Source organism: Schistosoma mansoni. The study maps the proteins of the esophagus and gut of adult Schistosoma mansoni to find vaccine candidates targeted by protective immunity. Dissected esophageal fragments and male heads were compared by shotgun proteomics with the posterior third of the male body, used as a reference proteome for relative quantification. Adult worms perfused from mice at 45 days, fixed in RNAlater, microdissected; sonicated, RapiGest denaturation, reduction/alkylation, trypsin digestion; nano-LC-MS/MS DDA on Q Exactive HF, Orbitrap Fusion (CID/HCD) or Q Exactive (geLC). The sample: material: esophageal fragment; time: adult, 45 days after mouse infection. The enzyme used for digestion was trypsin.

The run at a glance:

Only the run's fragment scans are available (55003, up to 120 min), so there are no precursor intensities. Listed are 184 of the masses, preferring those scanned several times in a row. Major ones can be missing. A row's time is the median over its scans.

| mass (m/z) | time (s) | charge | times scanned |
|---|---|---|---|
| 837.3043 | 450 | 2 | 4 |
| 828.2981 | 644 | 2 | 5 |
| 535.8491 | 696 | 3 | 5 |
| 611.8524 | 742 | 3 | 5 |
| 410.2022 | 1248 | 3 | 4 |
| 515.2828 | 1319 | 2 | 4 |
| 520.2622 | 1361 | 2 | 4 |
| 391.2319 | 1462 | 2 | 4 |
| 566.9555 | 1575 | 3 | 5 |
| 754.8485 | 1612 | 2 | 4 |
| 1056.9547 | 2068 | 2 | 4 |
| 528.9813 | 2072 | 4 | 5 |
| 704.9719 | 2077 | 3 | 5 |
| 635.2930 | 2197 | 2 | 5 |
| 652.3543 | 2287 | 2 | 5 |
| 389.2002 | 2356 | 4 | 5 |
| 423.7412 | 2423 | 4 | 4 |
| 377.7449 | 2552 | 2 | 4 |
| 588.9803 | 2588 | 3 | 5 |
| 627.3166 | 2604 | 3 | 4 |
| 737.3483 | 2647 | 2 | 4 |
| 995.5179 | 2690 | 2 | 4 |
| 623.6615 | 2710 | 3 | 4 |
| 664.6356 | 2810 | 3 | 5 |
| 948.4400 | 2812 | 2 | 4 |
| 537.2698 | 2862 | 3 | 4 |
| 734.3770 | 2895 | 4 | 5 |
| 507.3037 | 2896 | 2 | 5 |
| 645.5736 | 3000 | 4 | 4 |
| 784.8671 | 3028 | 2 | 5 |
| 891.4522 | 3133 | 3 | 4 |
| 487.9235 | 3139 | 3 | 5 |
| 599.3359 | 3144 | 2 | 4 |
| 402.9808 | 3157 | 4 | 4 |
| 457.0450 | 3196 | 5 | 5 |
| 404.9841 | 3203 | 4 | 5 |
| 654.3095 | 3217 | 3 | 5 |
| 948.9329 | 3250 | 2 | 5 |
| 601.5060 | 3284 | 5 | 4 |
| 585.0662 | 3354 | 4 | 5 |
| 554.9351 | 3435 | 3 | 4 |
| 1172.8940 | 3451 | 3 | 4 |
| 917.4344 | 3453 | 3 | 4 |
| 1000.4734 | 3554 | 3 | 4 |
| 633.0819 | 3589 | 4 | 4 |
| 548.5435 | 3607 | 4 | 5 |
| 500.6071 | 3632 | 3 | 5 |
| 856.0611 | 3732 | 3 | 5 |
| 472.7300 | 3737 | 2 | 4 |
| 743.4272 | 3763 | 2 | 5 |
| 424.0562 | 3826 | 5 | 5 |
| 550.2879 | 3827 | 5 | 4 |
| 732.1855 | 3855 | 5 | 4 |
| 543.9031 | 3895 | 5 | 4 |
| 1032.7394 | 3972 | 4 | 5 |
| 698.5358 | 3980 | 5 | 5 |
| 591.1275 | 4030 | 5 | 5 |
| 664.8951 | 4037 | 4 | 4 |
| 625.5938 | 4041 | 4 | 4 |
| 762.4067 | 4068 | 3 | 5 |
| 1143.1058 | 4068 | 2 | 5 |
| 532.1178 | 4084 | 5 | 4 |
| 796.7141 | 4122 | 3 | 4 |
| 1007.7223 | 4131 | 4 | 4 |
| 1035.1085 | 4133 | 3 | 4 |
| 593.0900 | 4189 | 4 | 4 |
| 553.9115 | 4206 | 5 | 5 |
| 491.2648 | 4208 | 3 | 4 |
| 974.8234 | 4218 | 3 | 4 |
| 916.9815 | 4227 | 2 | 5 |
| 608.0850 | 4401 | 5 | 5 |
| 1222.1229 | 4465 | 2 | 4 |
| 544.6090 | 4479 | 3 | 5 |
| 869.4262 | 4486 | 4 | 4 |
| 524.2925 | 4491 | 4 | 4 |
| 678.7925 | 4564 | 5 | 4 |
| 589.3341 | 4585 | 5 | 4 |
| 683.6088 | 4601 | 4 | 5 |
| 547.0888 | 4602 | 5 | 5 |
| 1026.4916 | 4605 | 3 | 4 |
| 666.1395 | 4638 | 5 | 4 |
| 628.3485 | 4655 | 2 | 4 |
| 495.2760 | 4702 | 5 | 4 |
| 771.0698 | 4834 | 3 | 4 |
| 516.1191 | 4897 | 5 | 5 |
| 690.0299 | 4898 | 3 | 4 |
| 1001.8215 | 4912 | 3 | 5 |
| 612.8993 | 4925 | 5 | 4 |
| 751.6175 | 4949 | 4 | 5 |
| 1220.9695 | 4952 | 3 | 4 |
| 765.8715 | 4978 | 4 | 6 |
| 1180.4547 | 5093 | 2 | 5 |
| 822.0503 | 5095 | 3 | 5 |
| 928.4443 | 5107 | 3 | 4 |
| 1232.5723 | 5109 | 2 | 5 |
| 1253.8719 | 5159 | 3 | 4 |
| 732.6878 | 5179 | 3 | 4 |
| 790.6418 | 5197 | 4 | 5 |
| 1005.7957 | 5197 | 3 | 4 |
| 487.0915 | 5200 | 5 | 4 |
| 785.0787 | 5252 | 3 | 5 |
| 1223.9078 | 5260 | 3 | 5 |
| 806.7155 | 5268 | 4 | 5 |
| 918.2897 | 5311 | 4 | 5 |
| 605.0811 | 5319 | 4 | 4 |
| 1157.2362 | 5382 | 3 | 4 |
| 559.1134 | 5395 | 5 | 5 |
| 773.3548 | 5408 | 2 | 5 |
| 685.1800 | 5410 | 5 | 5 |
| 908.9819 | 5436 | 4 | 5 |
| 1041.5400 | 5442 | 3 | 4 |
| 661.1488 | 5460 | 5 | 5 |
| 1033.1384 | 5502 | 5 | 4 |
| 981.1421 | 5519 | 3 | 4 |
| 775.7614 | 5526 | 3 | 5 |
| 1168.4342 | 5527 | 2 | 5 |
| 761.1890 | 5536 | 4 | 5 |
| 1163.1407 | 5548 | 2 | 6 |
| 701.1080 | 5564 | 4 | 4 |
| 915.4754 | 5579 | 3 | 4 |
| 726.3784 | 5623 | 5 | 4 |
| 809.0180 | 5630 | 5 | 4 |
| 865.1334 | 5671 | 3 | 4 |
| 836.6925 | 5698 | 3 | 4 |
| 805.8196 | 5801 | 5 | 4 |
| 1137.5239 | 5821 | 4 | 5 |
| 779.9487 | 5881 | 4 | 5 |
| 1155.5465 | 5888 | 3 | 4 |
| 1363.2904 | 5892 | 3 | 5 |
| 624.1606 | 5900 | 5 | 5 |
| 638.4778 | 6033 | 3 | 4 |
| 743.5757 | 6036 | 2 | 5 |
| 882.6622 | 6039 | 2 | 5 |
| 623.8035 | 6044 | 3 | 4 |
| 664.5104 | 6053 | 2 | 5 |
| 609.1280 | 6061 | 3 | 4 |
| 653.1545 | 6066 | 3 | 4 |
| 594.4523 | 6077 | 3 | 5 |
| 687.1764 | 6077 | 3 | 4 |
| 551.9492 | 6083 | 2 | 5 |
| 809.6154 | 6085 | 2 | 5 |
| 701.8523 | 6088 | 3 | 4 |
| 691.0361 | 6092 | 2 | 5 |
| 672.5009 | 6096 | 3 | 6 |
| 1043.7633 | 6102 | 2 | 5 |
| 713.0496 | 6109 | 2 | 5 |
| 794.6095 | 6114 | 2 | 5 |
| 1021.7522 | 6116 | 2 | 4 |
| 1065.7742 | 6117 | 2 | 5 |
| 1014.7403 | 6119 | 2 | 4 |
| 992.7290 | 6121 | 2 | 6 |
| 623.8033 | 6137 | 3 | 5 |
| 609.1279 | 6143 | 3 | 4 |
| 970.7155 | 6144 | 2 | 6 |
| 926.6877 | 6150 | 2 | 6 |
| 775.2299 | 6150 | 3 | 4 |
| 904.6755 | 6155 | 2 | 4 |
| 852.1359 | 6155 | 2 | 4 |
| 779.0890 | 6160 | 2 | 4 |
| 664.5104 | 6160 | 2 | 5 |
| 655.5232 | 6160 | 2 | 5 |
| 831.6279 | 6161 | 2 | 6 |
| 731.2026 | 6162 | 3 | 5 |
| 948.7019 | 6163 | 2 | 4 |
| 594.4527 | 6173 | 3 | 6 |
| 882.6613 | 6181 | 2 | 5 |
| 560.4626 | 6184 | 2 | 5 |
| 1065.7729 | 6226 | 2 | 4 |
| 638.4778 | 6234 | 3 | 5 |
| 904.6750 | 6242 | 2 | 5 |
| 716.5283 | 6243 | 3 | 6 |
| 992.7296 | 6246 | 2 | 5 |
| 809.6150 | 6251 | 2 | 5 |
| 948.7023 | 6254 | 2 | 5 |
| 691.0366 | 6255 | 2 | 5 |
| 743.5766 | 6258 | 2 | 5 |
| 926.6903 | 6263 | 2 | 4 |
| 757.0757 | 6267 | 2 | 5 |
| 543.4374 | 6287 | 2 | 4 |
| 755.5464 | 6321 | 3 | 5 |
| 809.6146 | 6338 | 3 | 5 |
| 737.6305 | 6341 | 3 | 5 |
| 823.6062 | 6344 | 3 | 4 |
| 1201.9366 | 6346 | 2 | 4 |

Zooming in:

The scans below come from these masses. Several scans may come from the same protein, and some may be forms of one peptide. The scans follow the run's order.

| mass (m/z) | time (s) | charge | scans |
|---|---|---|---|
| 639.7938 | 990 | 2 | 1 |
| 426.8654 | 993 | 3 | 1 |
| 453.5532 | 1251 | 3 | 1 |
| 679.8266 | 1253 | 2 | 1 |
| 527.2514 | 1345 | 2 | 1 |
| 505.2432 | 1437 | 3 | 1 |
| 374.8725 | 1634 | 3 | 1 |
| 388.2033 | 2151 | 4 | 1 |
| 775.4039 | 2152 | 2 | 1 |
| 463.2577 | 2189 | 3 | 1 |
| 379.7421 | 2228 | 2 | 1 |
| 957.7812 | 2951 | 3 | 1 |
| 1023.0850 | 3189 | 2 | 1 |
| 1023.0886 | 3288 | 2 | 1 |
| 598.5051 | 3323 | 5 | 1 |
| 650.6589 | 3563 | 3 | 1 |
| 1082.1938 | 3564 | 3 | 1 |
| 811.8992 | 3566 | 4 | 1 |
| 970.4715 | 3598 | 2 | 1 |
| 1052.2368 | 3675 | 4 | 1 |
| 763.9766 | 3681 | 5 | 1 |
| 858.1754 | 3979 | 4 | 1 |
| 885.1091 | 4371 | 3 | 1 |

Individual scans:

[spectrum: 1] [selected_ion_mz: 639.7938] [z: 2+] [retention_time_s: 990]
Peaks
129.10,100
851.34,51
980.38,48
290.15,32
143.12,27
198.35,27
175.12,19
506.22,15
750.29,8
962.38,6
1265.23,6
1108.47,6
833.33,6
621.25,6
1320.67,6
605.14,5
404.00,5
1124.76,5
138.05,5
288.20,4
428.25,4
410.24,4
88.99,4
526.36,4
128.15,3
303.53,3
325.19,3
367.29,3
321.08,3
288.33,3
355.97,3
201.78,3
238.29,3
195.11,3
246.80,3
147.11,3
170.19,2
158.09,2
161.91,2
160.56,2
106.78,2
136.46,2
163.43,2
Fragment matches:
y1	175.12
y2	290.15
y4	506.22
y5	621.25
y6	750.29
y7	851.34
y8	980.38
y9	1108.47
b4	428.25
y1-NH3	158.09
y7-H2O	833.33
y8-H2O	962.38
b4-H2O	410.24
a2	143.12
Best hit: GIKETEDTDDR, 0.99

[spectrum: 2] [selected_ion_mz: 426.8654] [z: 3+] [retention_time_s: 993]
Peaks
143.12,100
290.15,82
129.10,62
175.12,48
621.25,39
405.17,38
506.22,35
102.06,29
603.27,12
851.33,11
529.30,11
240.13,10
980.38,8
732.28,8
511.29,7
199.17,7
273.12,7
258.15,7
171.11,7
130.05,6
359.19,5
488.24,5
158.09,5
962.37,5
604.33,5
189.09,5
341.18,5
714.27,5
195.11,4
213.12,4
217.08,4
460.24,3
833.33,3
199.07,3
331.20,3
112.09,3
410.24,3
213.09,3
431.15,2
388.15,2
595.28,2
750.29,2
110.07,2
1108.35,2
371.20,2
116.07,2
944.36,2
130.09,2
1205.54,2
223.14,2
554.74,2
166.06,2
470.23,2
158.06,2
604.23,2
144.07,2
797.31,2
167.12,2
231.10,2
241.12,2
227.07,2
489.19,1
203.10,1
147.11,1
The same neutral mass as scan 1, at another charge and at about the same time. Recurring here: that scan's y1, y2, y4, y5, y6, y7 and y8.
Fragment matches:
y1	175.12
y2	290.15
y3	405.17
y4	506.22
y5	621.25
y6	750.29
y7	851.33
y8	980.38
y9^2+	554.74
b2	171.11
b5	529.30
y1-NH3	158.09
y2-NH3	273.12
y3-NH3	388.15
y4-NH3	489.19
y5-NH3	604.23
y6-H2O	732.28
y7-H2O	833.33
y8-H2O	962.37
b4-H2O	410.24
b5-H2O	511.29
a2	143.12
internal DT-CO	189.09
internal DT-H2O	199.07
internal ET-CO	203.10
internal ET-H2O	213.09
internal DT	217.08
internal ET	231.10
internal KE-H2O	240.13
internal KE	258.15
internal KET-H2O	341.18
internal KET	359.19
internal KETE	488.24
imm. E	102.06
imm. R-NH3	112.09
Best hit: GIKETEDTDDR, 0.99

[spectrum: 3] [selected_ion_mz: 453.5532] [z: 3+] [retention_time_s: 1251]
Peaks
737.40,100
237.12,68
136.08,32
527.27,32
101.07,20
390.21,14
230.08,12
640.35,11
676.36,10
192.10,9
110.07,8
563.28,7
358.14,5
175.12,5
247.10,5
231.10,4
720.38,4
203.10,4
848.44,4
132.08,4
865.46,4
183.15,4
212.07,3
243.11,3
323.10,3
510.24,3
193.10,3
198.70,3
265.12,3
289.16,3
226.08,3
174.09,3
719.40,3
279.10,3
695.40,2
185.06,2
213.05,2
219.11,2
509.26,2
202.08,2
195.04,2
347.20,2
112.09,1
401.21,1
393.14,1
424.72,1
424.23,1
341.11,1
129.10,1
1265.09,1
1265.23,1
Fragment matches:
y1	175.12
y2	289.16
y3	390.21
y4	527.27
y5	640.35
y6	737.40
y7	865.46
b2	265.12
y4-H2O	509.26
y4-NH3	510.24
y6-H2O	719.40
y6-NH3	720.38
y7-NH3	848.44
y7-H2O^2+	424.23
y7-NH3^2+	424.72
a2	237.12
internal DN-CO	202.08
internal DN	230.08
internal NQ	243.11
internal YD	279.10
internal DNQ	358.14
internal YDN	393.14
imm. Q	101.07
imm. H	110.07
imm. R-NH3	112.09
imm. Y	136.08
Best hit: TYDNQPIHTNR, 0.99

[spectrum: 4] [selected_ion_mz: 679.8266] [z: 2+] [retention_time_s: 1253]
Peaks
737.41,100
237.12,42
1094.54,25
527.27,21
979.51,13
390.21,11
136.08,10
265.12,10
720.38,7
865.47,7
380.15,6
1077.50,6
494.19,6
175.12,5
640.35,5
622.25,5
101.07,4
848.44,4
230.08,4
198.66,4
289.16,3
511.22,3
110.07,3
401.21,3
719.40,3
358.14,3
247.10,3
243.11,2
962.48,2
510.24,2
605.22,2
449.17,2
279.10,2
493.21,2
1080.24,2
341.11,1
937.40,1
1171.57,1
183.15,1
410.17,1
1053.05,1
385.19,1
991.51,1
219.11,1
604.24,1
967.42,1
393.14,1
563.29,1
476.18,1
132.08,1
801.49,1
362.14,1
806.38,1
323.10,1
The same neutral mass as scan 3, at another charge and at about the same time. The peaks in common include scan 3's b2, y1, y2, y3, y4, y5, y6 and y7.
Fragment matches:
y1	175.12
y2	289.16
y3	390.21
y4	527.27
y5	640.35
y6	737.41
y7	865.47
y8	979.51
y9	1094.54
b2	265.12
b3	380.15
b4	494.19
b5	622.25
y4-NH3	510.24
y6-H2O	719.40
y6-NH3	720.38
y7-NH3	848.44
y8-NH3	962.48
y9-NH3	1077.50
b3-H2O	362.14
b4-H2O	476.18
b5-H2O	604.24
b5-NH3	605.22
a2	237.12
internal DN	230.08
internal NQ	243.11
internal YD	279.10
internal DNQ	358.14
internal YDN	393.14
internal PIHTN	563.29
imm. Q	101.07
imm. H	110.07
imm. Y	136.08
Best hit: TYDNQPIHTNR, 0.99

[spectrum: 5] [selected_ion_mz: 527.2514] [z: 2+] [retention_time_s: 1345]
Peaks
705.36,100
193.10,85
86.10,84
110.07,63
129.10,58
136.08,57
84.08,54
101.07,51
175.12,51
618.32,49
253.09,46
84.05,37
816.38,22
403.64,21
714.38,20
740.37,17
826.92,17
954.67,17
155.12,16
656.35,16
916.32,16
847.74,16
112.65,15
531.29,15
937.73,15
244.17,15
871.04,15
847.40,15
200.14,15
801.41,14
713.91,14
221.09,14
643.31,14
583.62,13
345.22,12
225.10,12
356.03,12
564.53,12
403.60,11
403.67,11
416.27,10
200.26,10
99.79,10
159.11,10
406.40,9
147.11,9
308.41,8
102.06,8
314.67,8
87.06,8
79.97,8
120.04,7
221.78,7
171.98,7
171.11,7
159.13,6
Fragment matches:
y1	175.12
y3	345.22
y5	531.29
y6	618.32
y7	705.36
b2	221.09
y8-NH3	816.38
a2	193.10
imm. E-H2O	84.05
imm. L/I	86.10
imm. Q	101.07
imm. E	102.06
imm. Y	136.08
Best hit: GYQSSGEGIR, 0.99

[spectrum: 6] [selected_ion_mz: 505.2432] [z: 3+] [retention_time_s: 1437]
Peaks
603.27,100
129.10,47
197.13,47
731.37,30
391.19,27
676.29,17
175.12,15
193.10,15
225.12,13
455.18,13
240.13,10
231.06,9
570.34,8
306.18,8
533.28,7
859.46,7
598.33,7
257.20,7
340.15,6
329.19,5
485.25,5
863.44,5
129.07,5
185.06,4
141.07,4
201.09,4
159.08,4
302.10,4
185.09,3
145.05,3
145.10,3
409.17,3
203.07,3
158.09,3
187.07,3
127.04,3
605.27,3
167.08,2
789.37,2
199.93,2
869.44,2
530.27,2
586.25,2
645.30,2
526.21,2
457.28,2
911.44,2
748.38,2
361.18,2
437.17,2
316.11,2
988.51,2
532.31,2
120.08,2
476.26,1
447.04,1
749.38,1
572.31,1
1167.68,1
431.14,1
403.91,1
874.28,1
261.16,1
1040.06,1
Fragment matches:
y1	175.12
y3	391.19
y5	603.27
y6	731.37
y7	859.46
y8	988.51
y9^2+	530.27
y11^2+	645.30
b2	225.12
b3	340.15
b4	455.18
b5	526.21
b8	911.44
y1-NH3	158.09
y5-NH3	586.25
b4-H2O	437.17
a2	197.13
internal DA-CO	159.08
internal DS-H2O	185.06
internal DA	187.07
internal AE	201.09
internal DS	203.07
internal DD	231.06
internal KK	257.20
internal DDA	302.10
internal DAE	316.11
internal DDAE	431.14
internal AEKK	457.28
Best hit: [Gln->pyro-Glu]-QLDDAEKKPDSER, 0.99

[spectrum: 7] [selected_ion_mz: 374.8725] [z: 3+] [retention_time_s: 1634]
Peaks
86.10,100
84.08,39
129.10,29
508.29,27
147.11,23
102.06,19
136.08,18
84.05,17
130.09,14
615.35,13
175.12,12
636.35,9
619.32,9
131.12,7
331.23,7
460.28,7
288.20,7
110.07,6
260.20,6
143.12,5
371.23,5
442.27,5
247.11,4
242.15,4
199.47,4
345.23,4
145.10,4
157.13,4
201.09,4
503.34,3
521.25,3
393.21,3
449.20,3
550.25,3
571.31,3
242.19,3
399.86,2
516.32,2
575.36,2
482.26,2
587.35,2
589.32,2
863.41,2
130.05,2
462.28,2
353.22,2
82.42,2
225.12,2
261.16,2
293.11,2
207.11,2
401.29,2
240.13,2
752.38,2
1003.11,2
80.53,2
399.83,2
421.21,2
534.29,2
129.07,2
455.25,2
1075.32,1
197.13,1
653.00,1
Fragment matches:
y1	147.11
y2	260.20
y3	331.23
y4	460.28
y5	589.32
y6	752.38
b2	242.19
b3	371.23
b4	534.29
b7	863.41
y1-H2O	129.10
y1-NH3	130.09
y4-H2O	442.27
y5-H2O	571.31
b3-H2O	353.22
internal EA	201.09
internal EY	293.11
internal KEY	421.21
internal KEYE	550.25
imm. E-H2O	84.05
imm. K-NH3	84.08
imm. L/I	86.10
imm. E	102.06
imm. Y	136.08
Best hit: LKEYEEAIK, 0.99

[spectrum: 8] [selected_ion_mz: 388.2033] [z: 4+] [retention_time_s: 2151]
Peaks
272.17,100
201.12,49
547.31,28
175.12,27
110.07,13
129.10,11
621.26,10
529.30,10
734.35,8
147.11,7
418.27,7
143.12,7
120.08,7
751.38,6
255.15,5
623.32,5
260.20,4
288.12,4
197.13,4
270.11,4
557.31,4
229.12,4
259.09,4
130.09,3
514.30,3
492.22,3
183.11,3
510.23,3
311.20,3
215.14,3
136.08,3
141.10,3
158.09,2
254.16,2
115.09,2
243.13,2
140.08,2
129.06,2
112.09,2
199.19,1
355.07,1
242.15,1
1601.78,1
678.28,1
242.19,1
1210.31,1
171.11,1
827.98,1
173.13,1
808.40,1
Fragment matches:
y1	175.12
y2	272.17
y5	557.31
b4	510.23
b5	623.32
b6	751.38
y1-NH3	158.09
y2-H2O	254.16
y2-NH3	255.15
b4-H2O	492.22
b6-NH3	734.35
internal GI-CO	143.12
internal GI	171.11
internal ID-CO	201.12
internal EI-CO	215.14
internal ID	229.12
internal IQ	242.15
internal EI	243.13
imm. H	110.07
imm. R-NH3	112.09
Best hit: HKDEIQLEGIDPR, 0.99

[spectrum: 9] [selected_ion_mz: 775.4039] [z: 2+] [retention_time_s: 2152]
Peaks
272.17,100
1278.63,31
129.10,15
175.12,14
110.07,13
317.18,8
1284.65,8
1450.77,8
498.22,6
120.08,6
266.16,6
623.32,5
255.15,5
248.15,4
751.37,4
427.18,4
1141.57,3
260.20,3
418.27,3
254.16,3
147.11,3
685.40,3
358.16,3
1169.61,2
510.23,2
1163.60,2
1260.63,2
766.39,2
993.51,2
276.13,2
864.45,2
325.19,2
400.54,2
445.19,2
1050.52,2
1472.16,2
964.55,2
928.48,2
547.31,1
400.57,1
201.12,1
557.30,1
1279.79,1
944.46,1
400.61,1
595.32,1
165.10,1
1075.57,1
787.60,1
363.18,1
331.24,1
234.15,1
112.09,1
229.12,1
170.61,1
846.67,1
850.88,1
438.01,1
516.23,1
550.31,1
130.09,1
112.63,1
Same neutral mass as scan 8, in a different charge state and at about the same time. Shared peaks include scan 8's b4, b5, b6, y1, y2 and y5.
Fragment matches:
y1	175.12
y2	272.17
y5	557.30
y10	1169.61
y11	1284.65
b2	266.16
b4	510.23
b5	623.32
b6	751.37
b7	864.45
b8	993.51
b9	1050.52
b10	1163.60
b11	1278.63
y2-H2O	254.16
y2-NH3	255.15
b2-H2O	248.15
b3-H2O	363.18
b11-H2O	1260.63
p-H2O^2+	766.39
internal ID-CO	201.12
internal ID	229.12
internal DEI	358.16
imm. H	110.07
imm. R-NH3	112.09
Best hit: HKDEIQLEGIDPR, 0.99

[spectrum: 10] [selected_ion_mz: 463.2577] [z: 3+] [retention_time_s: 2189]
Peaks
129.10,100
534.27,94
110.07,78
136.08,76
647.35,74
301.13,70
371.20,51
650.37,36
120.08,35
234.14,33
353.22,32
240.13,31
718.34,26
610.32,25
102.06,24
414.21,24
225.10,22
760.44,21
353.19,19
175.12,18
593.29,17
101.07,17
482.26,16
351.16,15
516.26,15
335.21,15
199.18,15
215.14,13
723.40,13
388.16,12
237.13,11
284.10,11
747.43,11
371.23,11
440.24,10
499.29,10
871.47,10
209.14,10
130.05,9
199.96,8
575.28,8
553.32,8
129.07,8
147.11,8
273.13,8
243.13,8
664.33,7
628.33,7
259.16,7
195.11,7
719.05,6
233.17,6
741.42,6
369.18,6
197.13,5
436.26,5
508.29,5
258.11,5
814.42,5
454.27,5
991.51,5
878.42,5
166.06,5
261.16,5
Fragment matches:
y1	147.11
y2	234.14
y3	371.20
y4	534.27
y5	647.35
y6	760.44
b3	371.23
b5	628.33
b6	741.42
y1-H2O	129.10
y3-H2O	353.19
y4-H2O	516.26
y7-NH3	871.47
b2-H2O	240.13
b3-H2O	353.22
b4-H2O	482.26
b5-H2O	610.32
b6-H2O	723.40
a1	102.06
internal IE-CO	215.14
internal HS	225.10
internal IE	243.13
internal EQ	258.11
internal YH-CO	273.13
internal YH	301.13
internal YHS	388.16
internal LYH	414.21
internal KIEQ	499.29
imm. Q	101.07
imm. H	110.07
imm. Y	136.08
Best hit: EKIEQLLYHSK, 0.99

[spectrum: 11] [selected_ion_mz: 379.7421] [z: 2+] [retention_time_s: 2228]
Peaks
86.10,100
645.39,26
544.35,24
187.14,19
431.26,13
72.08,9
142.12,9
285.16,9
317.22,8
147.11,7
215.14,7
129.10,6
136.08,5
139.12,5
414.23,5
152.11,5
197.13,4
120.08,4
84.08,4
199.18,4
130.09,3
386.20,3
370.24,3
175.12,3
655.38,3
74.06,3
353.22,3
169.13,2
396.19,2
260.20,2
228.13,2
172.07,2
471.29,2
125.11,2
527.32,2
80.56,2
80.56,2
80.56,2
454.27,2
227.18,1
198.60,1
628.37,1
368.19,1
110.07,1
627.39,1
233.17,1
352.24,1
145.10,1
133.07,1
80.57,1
Fragment matches:
y1	147.11
y2	260.20
y3	317.22
y4	431.26
y5	544.35
y6	645.39
b2	215.14
y1-H2O	129.10
y1-NH3	130.09
y4-NH3	414.23
y5-NH3	527.32
y6-H2O	627.39
y6-NH3	628.37
b2-H2O	197.13
a2	187.14
internal NG	172.07
internal LN	228.13
internal LNG	285.16
internal TLNG	386.20
imm. T	74.06
imm. K-NH3	84.08
imm. L/I	86.10
Best hit: LTLNGLK, 0.99

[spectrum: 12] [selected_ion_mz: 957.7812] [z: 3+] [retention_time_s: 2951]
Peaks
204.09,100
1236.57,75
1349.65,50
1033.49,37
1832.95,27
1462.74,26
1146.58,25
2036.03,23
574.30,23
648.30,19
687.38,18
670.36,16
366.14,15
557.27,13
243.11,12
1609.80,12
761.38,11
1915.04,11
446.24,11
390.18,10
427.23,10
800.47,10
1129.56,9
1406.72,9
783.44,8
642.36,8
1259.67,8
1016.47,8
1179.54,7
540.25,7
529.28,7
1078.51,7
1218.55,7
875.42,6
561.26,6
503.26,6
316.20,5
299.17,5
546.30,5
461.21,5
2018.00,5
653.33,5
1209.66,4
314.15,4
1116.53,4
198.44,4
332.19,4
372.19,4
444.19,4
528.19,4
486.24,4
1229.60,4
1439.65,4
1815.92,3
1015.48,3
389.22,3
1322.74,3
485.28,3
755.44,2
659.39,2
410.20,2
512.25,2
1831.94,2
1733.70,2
Fragment matches:
y3	332.19
y4	446.24
y5	561.26
y6	648.30
y7	761.38
y8	875.42
y10	1033.49
y11	1146.58
y12	1259.67
y13	1406.72
b3	299.17
b4	427.23
b5	574.30
b6	687.38
b7	800.47
y7-H2O^2+	372.19
y10-H2O	1015.48
y10-NH3	1016.47
y11-NH3	1129.56
b4-NH3	410.20
b5-NH3	557.27
b6-NH3	670.36
b7-NH3	783.44
a5	546.30
a6	659.39
ox HexNAc	204.09
ox HexHexNAc	366.14
ox Hex2HexNAc	528.19
Y0	1832.95
Y1	2036.03
internal NQ	243.11
internal ANQ	314.15
internal QFI	389.22
internal NQF	390.18
internal ANQF	461.21
internal NQFI	503.26
Best hit: LANQFIIGTNLSDNGQK with an N-glycan of about 1038 Da, composition not settled, 0.90

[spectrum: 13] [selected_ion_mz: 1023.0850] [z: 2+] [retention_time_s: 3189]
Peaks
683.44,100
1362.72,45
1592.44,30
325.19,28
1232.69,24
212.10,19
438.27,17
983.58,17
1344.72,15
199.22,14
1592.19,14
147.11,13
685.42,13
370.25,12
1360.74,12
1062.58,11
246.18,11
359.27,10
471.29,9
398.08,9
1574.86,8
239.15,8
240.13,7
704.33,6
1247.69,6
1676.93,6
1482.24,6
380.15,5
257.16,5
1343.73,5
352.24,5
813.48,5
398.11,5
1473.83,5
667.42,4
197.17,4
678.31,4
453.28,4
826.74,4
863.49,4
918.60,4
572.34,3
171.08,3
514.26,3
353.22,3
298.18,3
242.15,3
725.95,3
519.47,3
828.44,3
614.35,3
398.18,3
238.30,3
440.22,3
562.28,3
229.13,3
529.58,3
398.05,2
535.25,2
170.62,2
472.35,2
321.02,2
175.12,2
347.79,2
Fragment matches:
y1	147.11
y2	246.18
y3	359.27
y4	472.35
y6	683.44
y9	1062.58
y11	1232.69
y12	1360.74
y13	1473.83
y14	1574.86
b2	257.16
b3	370.25
b4	471.29
b5	572.34
b6	685.42
b7	813.48
b9	983.58
b11	1247.69
b12	1362.72
y12-NH3	1343.73
b2-H2O	239.15
b2-NH3	240.13
b3-H2O	352.24
b3-NH3	353.22
b4-H2O	453.28
b6-H2O	667.42
b12-H2O	1344.72
internal PN	212.10
internal QI	242.15
internal PNI	325.19
internal TYD	380.15
internal PNII	438.27
internal DPNI	440.22
Best hit: KQITTIQGITYDPNIIVK, 0.99

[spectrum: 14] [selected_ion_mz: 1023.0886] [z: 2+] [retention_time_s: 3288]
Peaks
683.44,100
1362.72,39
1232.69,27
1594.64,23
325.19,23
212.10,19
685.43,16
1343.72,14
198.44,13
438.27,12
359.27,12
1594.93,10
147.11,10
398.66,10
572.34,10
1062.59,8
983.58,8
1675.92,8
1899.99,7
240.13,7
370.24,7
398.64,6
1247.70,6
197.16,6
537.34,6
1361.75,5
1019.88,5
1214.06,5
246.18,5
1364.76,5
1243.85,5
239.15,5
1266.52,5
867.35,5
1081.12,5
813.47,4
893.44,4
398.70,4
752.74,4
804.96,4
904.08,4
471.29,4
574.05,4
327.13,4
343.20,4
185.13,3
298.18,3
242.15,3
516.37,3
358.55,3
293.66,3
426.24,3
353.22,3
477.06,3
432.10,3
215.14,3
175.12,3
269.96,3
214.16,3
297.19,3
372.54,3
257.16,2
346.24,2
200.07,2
The same precursor as scan 13, but 2 min later. Recurring here: scan 13's b11, b12, y1, y2, y3, y6, y9 and y11.
Fragment matches:
y1	147.11
y2	246.18
y3	359.27
y6	683.44
y9	1062.59
y11	1232.69
y15	1675.92
b2	257.16
b3	370.24
b4	471.29
b5	572.34
b6	685.43
b7	813.47
b9	983.58
b11	1247.70
b12	1362.72
y12-NH3	1343.72
b2-H2O	239.15
b2-NH3	240.13
b3-NH3	353.22
internal PN	212.10
internal QI-CO	214.16
internal IT	215.14
internal QI	242.15
internal PNI	325.19
internal QIT	343.20
internal PNII	438.27
internal PNIIV	537.34
Best hit: KQITTIQGITYDPNIIVK, 0.99

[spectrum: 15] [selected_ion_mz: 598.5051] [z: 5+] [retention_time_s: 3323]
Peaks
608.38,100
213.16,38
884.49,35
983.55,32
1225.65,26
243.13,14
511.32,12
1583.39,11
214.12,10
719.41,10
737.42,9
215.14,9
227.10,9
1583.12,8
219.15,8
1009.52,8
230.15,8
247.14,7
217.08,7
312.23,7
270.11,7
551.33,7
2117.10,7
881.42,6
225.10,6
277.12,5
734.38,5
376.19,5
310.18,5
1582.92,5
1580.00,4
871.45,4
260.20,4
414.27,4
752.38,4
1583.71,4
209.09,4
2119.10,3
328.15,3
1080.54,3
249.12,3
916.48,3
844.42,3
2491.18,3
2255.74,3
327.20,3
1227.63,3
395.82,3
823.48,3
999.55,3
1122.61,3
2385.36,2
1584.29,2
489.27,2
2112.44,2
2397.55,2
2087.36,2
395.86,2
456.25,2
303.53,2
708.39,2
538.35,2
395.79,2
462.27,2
Fragment matches:
y2	260.20
y6	752.38
y7	881.42
y8	1009.52
y18	2117.10
b2	217.08
b3-H2O	270.11
Best hit: DTAEPETKPPTLDDVEKLKEYEEAIK, 0.90
Looks chimeric with: NVLELPEYKDAVLYK (3+), giving b2 214.12, y2 310.18, b3 327.20, b4 456.25, y6 708.39, y8 999.55, y10 1225.65

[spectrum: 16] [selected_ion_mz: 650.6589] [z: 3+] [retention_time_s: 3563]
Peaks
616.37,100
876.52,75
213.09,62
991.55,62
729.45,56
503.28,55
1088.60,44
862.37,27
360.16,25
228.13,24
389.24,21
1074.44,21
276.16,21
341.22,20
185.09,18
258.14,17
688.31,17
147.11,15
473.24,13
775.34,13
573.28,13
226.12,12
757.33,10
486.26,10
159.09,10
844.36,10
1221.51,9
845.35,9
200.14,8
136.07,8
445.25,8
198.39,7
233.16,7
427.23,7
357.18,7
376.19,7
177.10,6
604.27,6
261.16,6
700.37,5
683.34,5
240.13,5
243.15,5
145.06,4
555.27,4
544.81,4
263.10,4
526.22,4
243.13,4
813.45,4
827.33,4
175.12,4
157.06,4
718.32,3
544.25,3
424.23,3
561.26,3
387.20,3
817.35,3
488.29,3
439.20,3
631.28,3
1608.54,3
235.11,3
Fragment matches:
y1	147.11
y2	276.16
y3	389.24
y4	503.28
y5	616.37
y6	729.45
y7	876.52
y8	991.55
y9	1088.60
y9^2+	544.81
b2	145.06
b4	387.20
b5	573.28
b6	688.31
b7	775.34
b8	862.37
b10	1074.44
b11	1221.51
y2-H2O	258.14
y4-NH3	486.26
b5-H2O	555.27
b7-H2O	757.33
b8-H2O	844.36
b8-NH3	845.35
internal SP	185.09
internal IN-CO	200.14
internal PD	213.09
internal IN	228.13
internal FL-CO	233.16
internal DF-CO	235.11
internal LE	243.13
internal NK	243.15
internal FL	261.16
internal DF	263.10
internal LIN	341.22
internal NLE	357.18
internal PDF	360.16
internal DFL	376.19
internal PDFL	473.24
internal FLIN	488.29
internal NKWD	544.25
internal PDFLIN	700.37
imm. W	159.09
Best hit: GSNKWDSSPDFLINLEK, 0.99

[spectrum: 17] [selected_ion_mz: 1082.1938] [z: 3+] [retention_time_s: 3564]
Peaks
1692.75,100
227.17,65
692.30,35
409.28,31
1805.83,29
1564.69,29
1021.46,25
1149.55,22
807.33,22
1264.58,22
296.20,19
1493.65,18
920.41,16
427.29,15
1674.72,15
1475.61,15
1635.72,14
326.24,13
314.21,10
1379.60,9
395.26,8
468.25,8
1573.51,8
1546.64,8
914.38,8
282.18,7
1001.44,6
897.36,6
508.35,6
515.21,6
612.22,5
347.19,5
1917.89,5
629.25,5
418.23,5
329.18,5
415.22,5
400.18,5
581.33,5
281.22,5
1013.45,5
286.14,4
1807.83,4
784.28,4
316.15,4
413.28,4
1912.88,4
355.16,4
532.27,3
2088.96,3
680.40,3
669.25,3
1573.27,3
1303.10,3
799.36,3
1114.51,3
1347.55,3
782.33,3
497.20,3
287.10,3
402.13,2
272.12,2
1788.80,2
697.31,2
Fragment matches:
y3	347.19
y4	418.23
y5	532.27
y6	692.30
y7	807.33
y8	920.41
y9	1021.46
y10	1149.55
y11	1264.58
y12	1379.60
y13	1493.65
y14	1564.69
y15	1635.72
y16	1692.75
y17	1805.83
b3	326.24
b4	427.29
y3-H2O	329.18
y17-NH3	1788.80
b4-H2O	409.28
b5-H2O	508.35
b7-H2O	680.40
internal VDG	272.12
internal DGL	286.14
internal DGN	287.10
internal LVT-H2O	296.20
internal LVT	314.21
internal TVD	316.15
internal DGLN	400.18
internal NDDG	402.13
internal LVTV	413.28
internal VTVD	415.22
Best hit: ILVTVDGLNDDGNLIGAANDDKTLDC[Carbamidomethyl]NAEAK, 0.99

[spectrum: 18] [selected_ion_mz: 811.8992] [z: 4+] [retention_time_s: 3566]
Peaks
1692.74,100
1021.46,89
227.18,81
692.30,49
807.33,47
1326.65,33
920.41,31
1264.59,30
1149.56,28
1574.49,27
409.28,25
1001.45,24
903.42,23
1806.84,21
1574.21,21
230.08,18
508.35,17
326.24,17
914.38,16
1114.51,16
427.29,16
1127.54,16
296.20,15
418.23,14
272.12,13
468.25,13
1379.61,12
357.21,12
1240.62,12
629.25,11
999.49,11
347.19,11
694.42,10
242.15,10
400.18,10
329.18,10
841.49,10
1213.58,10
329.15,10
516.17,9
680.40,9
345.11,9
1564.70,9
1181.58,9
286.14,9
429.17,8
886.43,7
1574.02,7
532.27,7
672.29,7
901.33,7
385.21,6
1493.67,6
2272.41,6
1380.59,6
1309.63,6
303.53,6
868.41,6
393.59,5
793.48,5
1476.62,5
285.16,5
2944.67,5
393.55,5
Same neutral mass as scan 17, at another charge and at about the same time. Recurring here: scan 17's y8, y9, y10, y11, y12, y13, y14 and y16.
Fragment matches:
y3	347.19
y4	418.23
y5	532.27
y6	692.30
y7	807.33
y8	920.41
y9	1021.46
y10	1149.56
y11	1264.59
y12	1379.61
y13	1493.67
y14	1564.70
y16	1692.74
y17^2+	903.42
b2	227.18
b3	326.24
b4	427.29
b13	1326.65
y3-H2O	329.18
y13-NH3	1476.62
b4-H2O	409.28
b5-H2O	508.35
b7-H2O	680.40
b8-H2O	793.48
b13-NH3	1309.63
internal ND	230.08
internal IGA	242.15
internal VDG	272.12
internal GLN	285.16
internal DGL	286.14
internal NDD	345.11
internal VDGL	385.21
internal DGLN	400.18
Best hit: ILVTVDGLNDDGNLIGAANDDKTLDC[Carbamidomethyl]NAEAK, 0.99

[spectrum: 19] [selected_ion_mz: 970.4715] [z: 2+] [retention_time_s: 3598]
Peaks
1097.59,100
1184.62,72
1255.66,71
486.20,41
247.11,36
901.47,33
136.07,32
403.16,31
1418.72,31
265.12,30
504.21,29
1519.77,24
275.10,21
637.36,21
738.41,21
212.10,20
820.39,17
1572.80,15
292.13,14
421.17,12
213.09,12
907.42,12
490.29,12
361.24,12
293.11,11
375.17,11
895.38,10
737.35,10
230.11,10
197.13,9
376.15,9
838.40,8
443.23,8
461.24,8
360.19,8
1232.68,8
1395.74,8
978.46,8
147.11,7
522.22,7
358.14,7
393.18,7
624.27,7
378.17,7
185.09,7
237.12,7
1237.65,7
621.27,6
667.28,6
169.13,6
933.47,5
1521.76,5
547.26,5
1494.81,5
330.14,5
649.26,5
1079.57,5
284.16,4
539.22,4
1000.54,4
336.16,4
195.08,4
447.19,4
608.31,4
Fragment matches:
y1	147.11
y3	361.24
y4	490.29
y5	637.36
y6	738.41
y7	901.47
y8	1000.54
y9	1097.59
y10	1184.62
y11	1255.66
y12	1418.72
y13	1519.77
b2	293.11
b3	421.17
b4	522.22
y9-H2O	1079.57
y11-H2O	1237.65
b2-H2O	275.10
b3-H2O	403.16
b4-H2O	504.21
b5-H2O	667.28
a2	265.12
a3	393.18
internal PV-CO	169.13
internal SP	185.09
internal PV	197.13
internal QT-H2O	212.10
internal QT	230.11
internal SPV	284.16
internal YQ	292.13
internal TYA	336.16
internal PVY	360.19
internal TFE	378.17
internal PVYT	461.24
internal PVYTF	608.31
internal PVYTFE	737.35
imm. Y	136.07
Best hit: EYQTYASPVYTFETIK, 0.99

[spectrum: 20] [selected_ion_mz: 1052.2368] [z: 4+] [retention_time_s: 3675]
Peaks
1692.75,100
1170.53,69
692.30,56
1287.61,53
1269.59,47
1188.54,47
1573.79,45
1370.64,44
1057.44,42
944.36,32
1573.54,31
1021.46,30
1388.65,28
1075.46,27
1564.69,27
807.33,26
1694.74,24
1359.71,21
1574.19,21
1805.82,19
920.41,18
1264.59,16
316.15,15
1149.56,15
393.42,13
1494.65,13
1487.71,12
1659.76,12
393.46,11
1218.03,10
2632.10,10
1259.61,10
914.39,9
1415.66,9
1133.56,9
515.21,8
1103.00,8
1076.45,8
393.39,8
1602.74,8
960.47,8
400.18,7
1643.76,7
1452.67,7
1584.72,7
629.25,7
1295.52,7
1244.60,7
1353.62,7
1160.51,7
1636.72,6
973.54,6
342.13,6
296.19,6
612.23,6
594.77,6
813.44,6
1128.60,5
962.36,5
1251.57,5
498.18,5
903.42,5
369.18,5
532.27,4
Relative to scan 18, the neutral mass is about 961.35 Da heavier. Shared peaks include that scan's y7, y8, y9, y10, y11, y14, y16 and y17^2+. Moved by the same mass: scan 18's b2 to 1188.54 (b10 here), b3 to 1287.61 (b11 here), b4 to 1388.65 (b12 here).
Fragment matches:
y5	532.27
y6	692.30
y7	807.33
y8	920.41
y9	1021.46
y10	1149.56
y11	1264.59
y14	1564.69
y16	1692.75
y17	1805.82
y17^2+	903.42
y21^2+	1103.00
y22^2+	1160.51
y35^3+	1244.60
b8	962.36
b9	1075.46
b10	1188.54
b10^2+	594.77
b11	1287.61
b12	1388.65
b13	1487.71
b14	1602.74
b15	1659.76
b31^2+	1643.76
b3-H2O	342.13
b8-H2O	944.36
b9-H2O	1057.44
b10-H2O	1170.53
b11-H2O	1269.59
b12-H2O	1370.64
b14-H2O	1584.72
a11	1259.61
internal TVD	316.15
internal DGLN	400.18
Best hit: ETEDTDDRILVTVDGLNDDGNLIGAANDDKTLDC[Carbamidomethyl]NAEAK, 0.99

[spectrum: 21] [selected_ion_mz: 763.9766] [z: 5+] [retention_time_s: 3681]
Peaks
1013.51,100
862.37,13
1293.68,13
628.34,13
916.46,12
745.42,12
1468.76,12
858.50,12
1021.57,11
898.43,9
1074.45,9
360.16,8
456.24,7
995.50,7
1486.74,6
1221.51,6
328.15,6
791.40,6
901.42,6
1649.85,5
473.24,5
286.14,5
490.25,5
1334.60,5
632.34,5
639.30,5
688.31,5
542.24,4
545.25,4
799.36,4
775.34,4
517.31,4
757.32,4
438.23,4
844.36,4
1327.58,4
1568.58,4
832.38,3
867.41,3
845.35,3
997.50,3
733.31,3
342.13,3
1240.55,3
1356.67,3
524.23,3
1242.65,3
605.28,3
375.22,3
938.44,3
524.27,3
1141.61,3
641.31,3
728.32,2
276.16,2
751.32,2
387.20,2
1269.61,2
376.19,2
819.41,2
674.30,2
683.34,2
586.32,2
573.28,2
Compared with scan 16, this peptide measures about 1865.89 Da heavier. The peaks in common include scan 16's b4, b5, b6, b7, b8, b10, b11 and y2.
Fragment matches:
y2	276.16
y3	375.22
y4	490.25
y5	605.28
y7	819.41
y8	916.46
y9	1013.51
y10	1141.61
y11	1242.65
y13	1468.76
b4	387.20
b5	573.28
b6	688.31
b7	775.34
b8	862.37
b10	1074.45
b11	1221.51
b12	1334.60
y9-H2O	995.50
b7-H2O	757.32
b8-H2O	844.36
b8-NH3	845.35
internal PET	328.15
internal PDF	360.16
internal DFL	376.19
internal PETK	456.24
internal PDFL	473.24
internal PPTLD	524.27
internal PTLDD	542.24
internal PDFLI	586.32
internal PPTLDD	639.30
internal PTLDDV	641.31
Best hit: GSNKWDSSPDFLINLEKDTAEPETKPPTLDDVEK, 0.99

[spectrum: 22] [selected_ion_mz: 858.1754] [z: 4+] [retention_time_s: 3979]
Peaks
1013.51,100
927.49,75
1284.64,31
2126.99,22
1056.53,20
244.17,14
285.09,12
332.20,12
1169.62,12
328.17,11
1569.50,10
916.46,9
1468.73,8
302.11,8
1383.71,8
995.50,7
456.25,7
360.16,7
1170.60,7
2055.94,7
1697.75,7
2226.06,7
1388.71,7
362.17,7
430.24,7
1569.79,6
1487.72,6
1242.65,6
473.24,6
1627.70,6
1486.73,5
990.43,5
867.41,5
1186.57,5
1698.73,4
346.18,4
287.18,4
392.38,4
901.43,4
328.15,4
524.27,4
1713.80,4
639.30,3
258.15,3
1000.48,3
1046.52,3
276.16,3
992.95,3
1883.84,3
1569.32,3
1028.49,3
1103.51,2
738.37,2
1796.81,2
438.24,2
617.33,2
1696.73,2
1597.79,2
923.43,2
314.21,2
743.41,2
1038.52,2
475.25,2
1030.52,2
Relative to scan 21, this peptide measures about 386.17 Da lighter. The peaks in common include scan 21's y2, y8, y9, y11 and y13.
Fragment matches:
y2	276.16
y8	916.46
y9	1013.51
y11	1242.65
y13	1468.73
y14	1597.79
b2	302.11
y2-H2O	258.15
y9-H2O	995.50
internal PET	328.15
internal PDF	360.16
internal PETK	456.25
internal PDFL	473.24
internal PPTLD	524.27
internal PPTLDD	639.30
Best hit: WDSSPDFLINLEKDTAEPETKPPTLDDVEK, 0.60
Looks chimeric with: AIFVDLEPNVVDEVR (2+), giving b3 332.20, y5 617.33, y8 927.49, y9 1056.53, y10 1169.62, y11 1284.64, y12 1383.71

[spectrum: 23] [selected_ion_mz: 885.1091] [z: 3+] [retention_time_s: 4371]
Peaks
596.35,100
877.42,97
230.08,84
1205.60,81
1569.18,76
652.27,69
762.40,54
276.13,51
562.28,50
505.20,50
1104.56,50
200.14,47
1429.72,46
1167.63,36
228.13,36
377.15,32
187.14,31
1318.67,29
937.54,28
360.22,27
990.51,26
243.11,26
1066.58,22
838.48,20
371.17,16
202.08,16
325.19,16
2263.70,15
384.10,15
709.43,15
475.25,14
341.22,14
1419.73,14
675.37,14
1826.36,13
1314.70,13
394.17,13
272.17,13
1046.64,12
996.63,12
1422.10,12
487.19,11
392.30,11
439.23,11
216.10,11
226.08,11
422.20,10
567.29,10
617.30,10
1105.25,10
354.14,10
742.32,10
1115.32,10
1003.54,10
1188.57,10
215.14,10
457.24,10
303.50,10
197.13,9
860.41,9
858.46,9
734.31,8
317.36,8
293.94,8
Fragment matches:
y3	360.22
y4	475.25
y5	562.28
y6	675.37
y7	762.40
y8	877.42
y9	990.51
y10	1104.56
y11	1205.60
y13	1419.73
b2	230.08
b3	377.15
b4	505.20
b5	652.27
y4-H2O	457.24
y11-NH3	1188.57
b4-H2O	487.19
b6-NH3	734.31
a2	202.08
internal LT-CO	187.14
internal LT-H2O	197.13
internal VQ-CO	200.14
internal LT	215.14
internal TN	216.10
internal VQ	228.13
internal QN	243.11
internal FQ	276.13
internal QNQ	371.17
Best hit: [Carbamidomethyl]-GDFQFVQNQLTITNLDSLSDNVK, 0.70

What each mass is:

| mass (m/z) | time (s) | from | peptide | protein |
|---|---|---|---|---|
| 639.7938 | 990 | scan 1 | GIKETEDTDDR | Basement membrane-specific heparan sulfate proteoglycan core protein (A0A5K4F322) |
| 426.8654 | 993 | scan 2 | GIKETEDTDDR | Basement membrane-specific heparan sulfate proteoglycan core protein (A0A5K4F322) |
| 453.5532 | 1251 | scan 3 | TYDNQPIHTNR | Basement membrane-specific heparan sulfate proteoglycan core protein (A0A5K4F322) |
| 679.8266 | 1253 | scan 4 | TYDNQPIHTNR | Basement membrane-specific heparan sulfate proteoglycan core protein (A0A5K4F322) |
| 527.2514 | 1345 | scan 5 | GYQSSGEGIR | Basement membrane-specific heparan sulfate proteoglycan core protein (A0A5K4F322) |
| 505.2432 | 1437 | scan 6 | [Gln->pyro-Glu]-QLDDAEKKPDSER | Basement membrane-specific heparan sulfate proteoglycan core protein (A0A5K4F322) |
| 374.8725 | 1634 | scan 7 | LKEYEEAIK | Basement membrane-specific heparan sulfate proteoglycan core protein (A0A5K4F322) |
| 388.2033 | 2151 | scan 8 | HKDEIQLEGIDPR | Basement membrane-specific heparan sulfate proteoglycan core protein (A0A5K4F322) |
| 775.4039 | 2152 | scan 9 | HKDEIQLEGIDPR | Basement membrane-specific heparan sulfate proteoglycan core protein (A0A5K4F322) |
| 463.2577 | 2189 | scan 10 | EKIEQLLYHSK | Basement membrane-specific heparan sulfate proteoglycan core protein (A0A5K4F322) |
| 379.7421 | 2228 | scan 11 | LTLNGLK | Basement membrane-specific heparan sulfate proteoglycan core protein (A0A5K4F322) |
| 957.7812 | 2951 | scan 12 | LANQFIIGTNLSDNGQK, glycosylated (about 1038 Da of glycan, composition uncertain) | Basement membrane-specific heparan sulfate proteoglycan core protein (A0A5K4F322) |
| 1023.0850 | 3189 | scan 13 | KQITTIQGITYDPNIIVK | Basement membrane-specific heparan sulfate proteoglycan core protein (A0A5K4F322) |
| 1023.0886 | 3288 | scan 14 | KQITTIQGITYDPNIIVK | Basement membrane-specific heparan sulfate proteoglycan core protein (A0A5K4F322) |
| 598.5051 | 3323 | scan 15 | DTAEPETKPPTLDDVEKLKEYEEAIK | Basement membrane-specific heparan sulfate proteoglycan core protein (A0A5K4F322) |
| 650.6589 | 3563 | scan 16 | GSNKWDSSPDFLINLEK | Basement membrane-specific heparan sulfate proteoglycan core protein (A0A5K4F322) |
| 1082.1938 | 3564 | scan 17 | ILVTVDGLNDDGNLIGAANDDKTLDC[Carbamidomethyl]NAEAK | Basement membrane-specific heparan sulfate proteoglycan core protein (A0A5K4F322) |
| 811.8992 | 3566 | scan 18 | ILVTVDGLNDDGNLIGAANDDKTLDC[Carbamidomethyl]NAEAK | Basement membrane-specific heparan sulfate proteoglycan core protein (A0A5K4F322) |
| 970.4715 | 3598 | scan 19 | EYQTYASPVYTFETIK | Basement membrane-specific heparan sulfate proteoglycan core protein (A0A5K4F322) |
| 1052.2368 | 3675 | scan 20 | ETEDTDDRILVTVDGLNDDGNLIGAANDDKTLDC[Carbamidomethyl]NAEAK | Basement membrane-specific heparan sulfate proteoglycan core protein (A0A5K4F322) |
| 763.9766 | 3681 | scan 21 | GSNKWDSSPDFLINLEKDTAEPETKPPTLDDVEK | Basement membrane-specific heparan sulfate proteoglycan core protein (A0A5K4F322) |
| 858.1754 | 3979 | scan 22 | WDSSPDFLINLEKDTAEPETKPPTLDDVEK (uncertain) | Basement membrane-specific heparan sulfate proteoglycan core protein (A0A5K4F322), if the peptide is right |
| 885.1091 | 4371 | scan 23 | [Carbamidomethyl]-GDFQFVQNQLTITNLDSLSDNVK (uncertain) | Basement membrane-specific heparan sulfate proteoglycan core protein (A0A5K4F322), if the peptide is right |

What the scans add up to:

- Scans 1, 2, 3, 4, 5, 6, 7, 8, 9, 10, 11, 12, 13, 14, 15, 16, 17, 18, 19, 20 and 21: 16 peptides of Basement membrane-specific heparan sulfate proteoglycan core protein (A0A5K4F322). These scans cover residues 4805-4847, 4850-4891, 4970-4980, 5200-5206, 5246-5276, 5320-5347, 5352-5361 and 5378-5406 of its 6807 residues. Scans 22 and 23 may belong here too.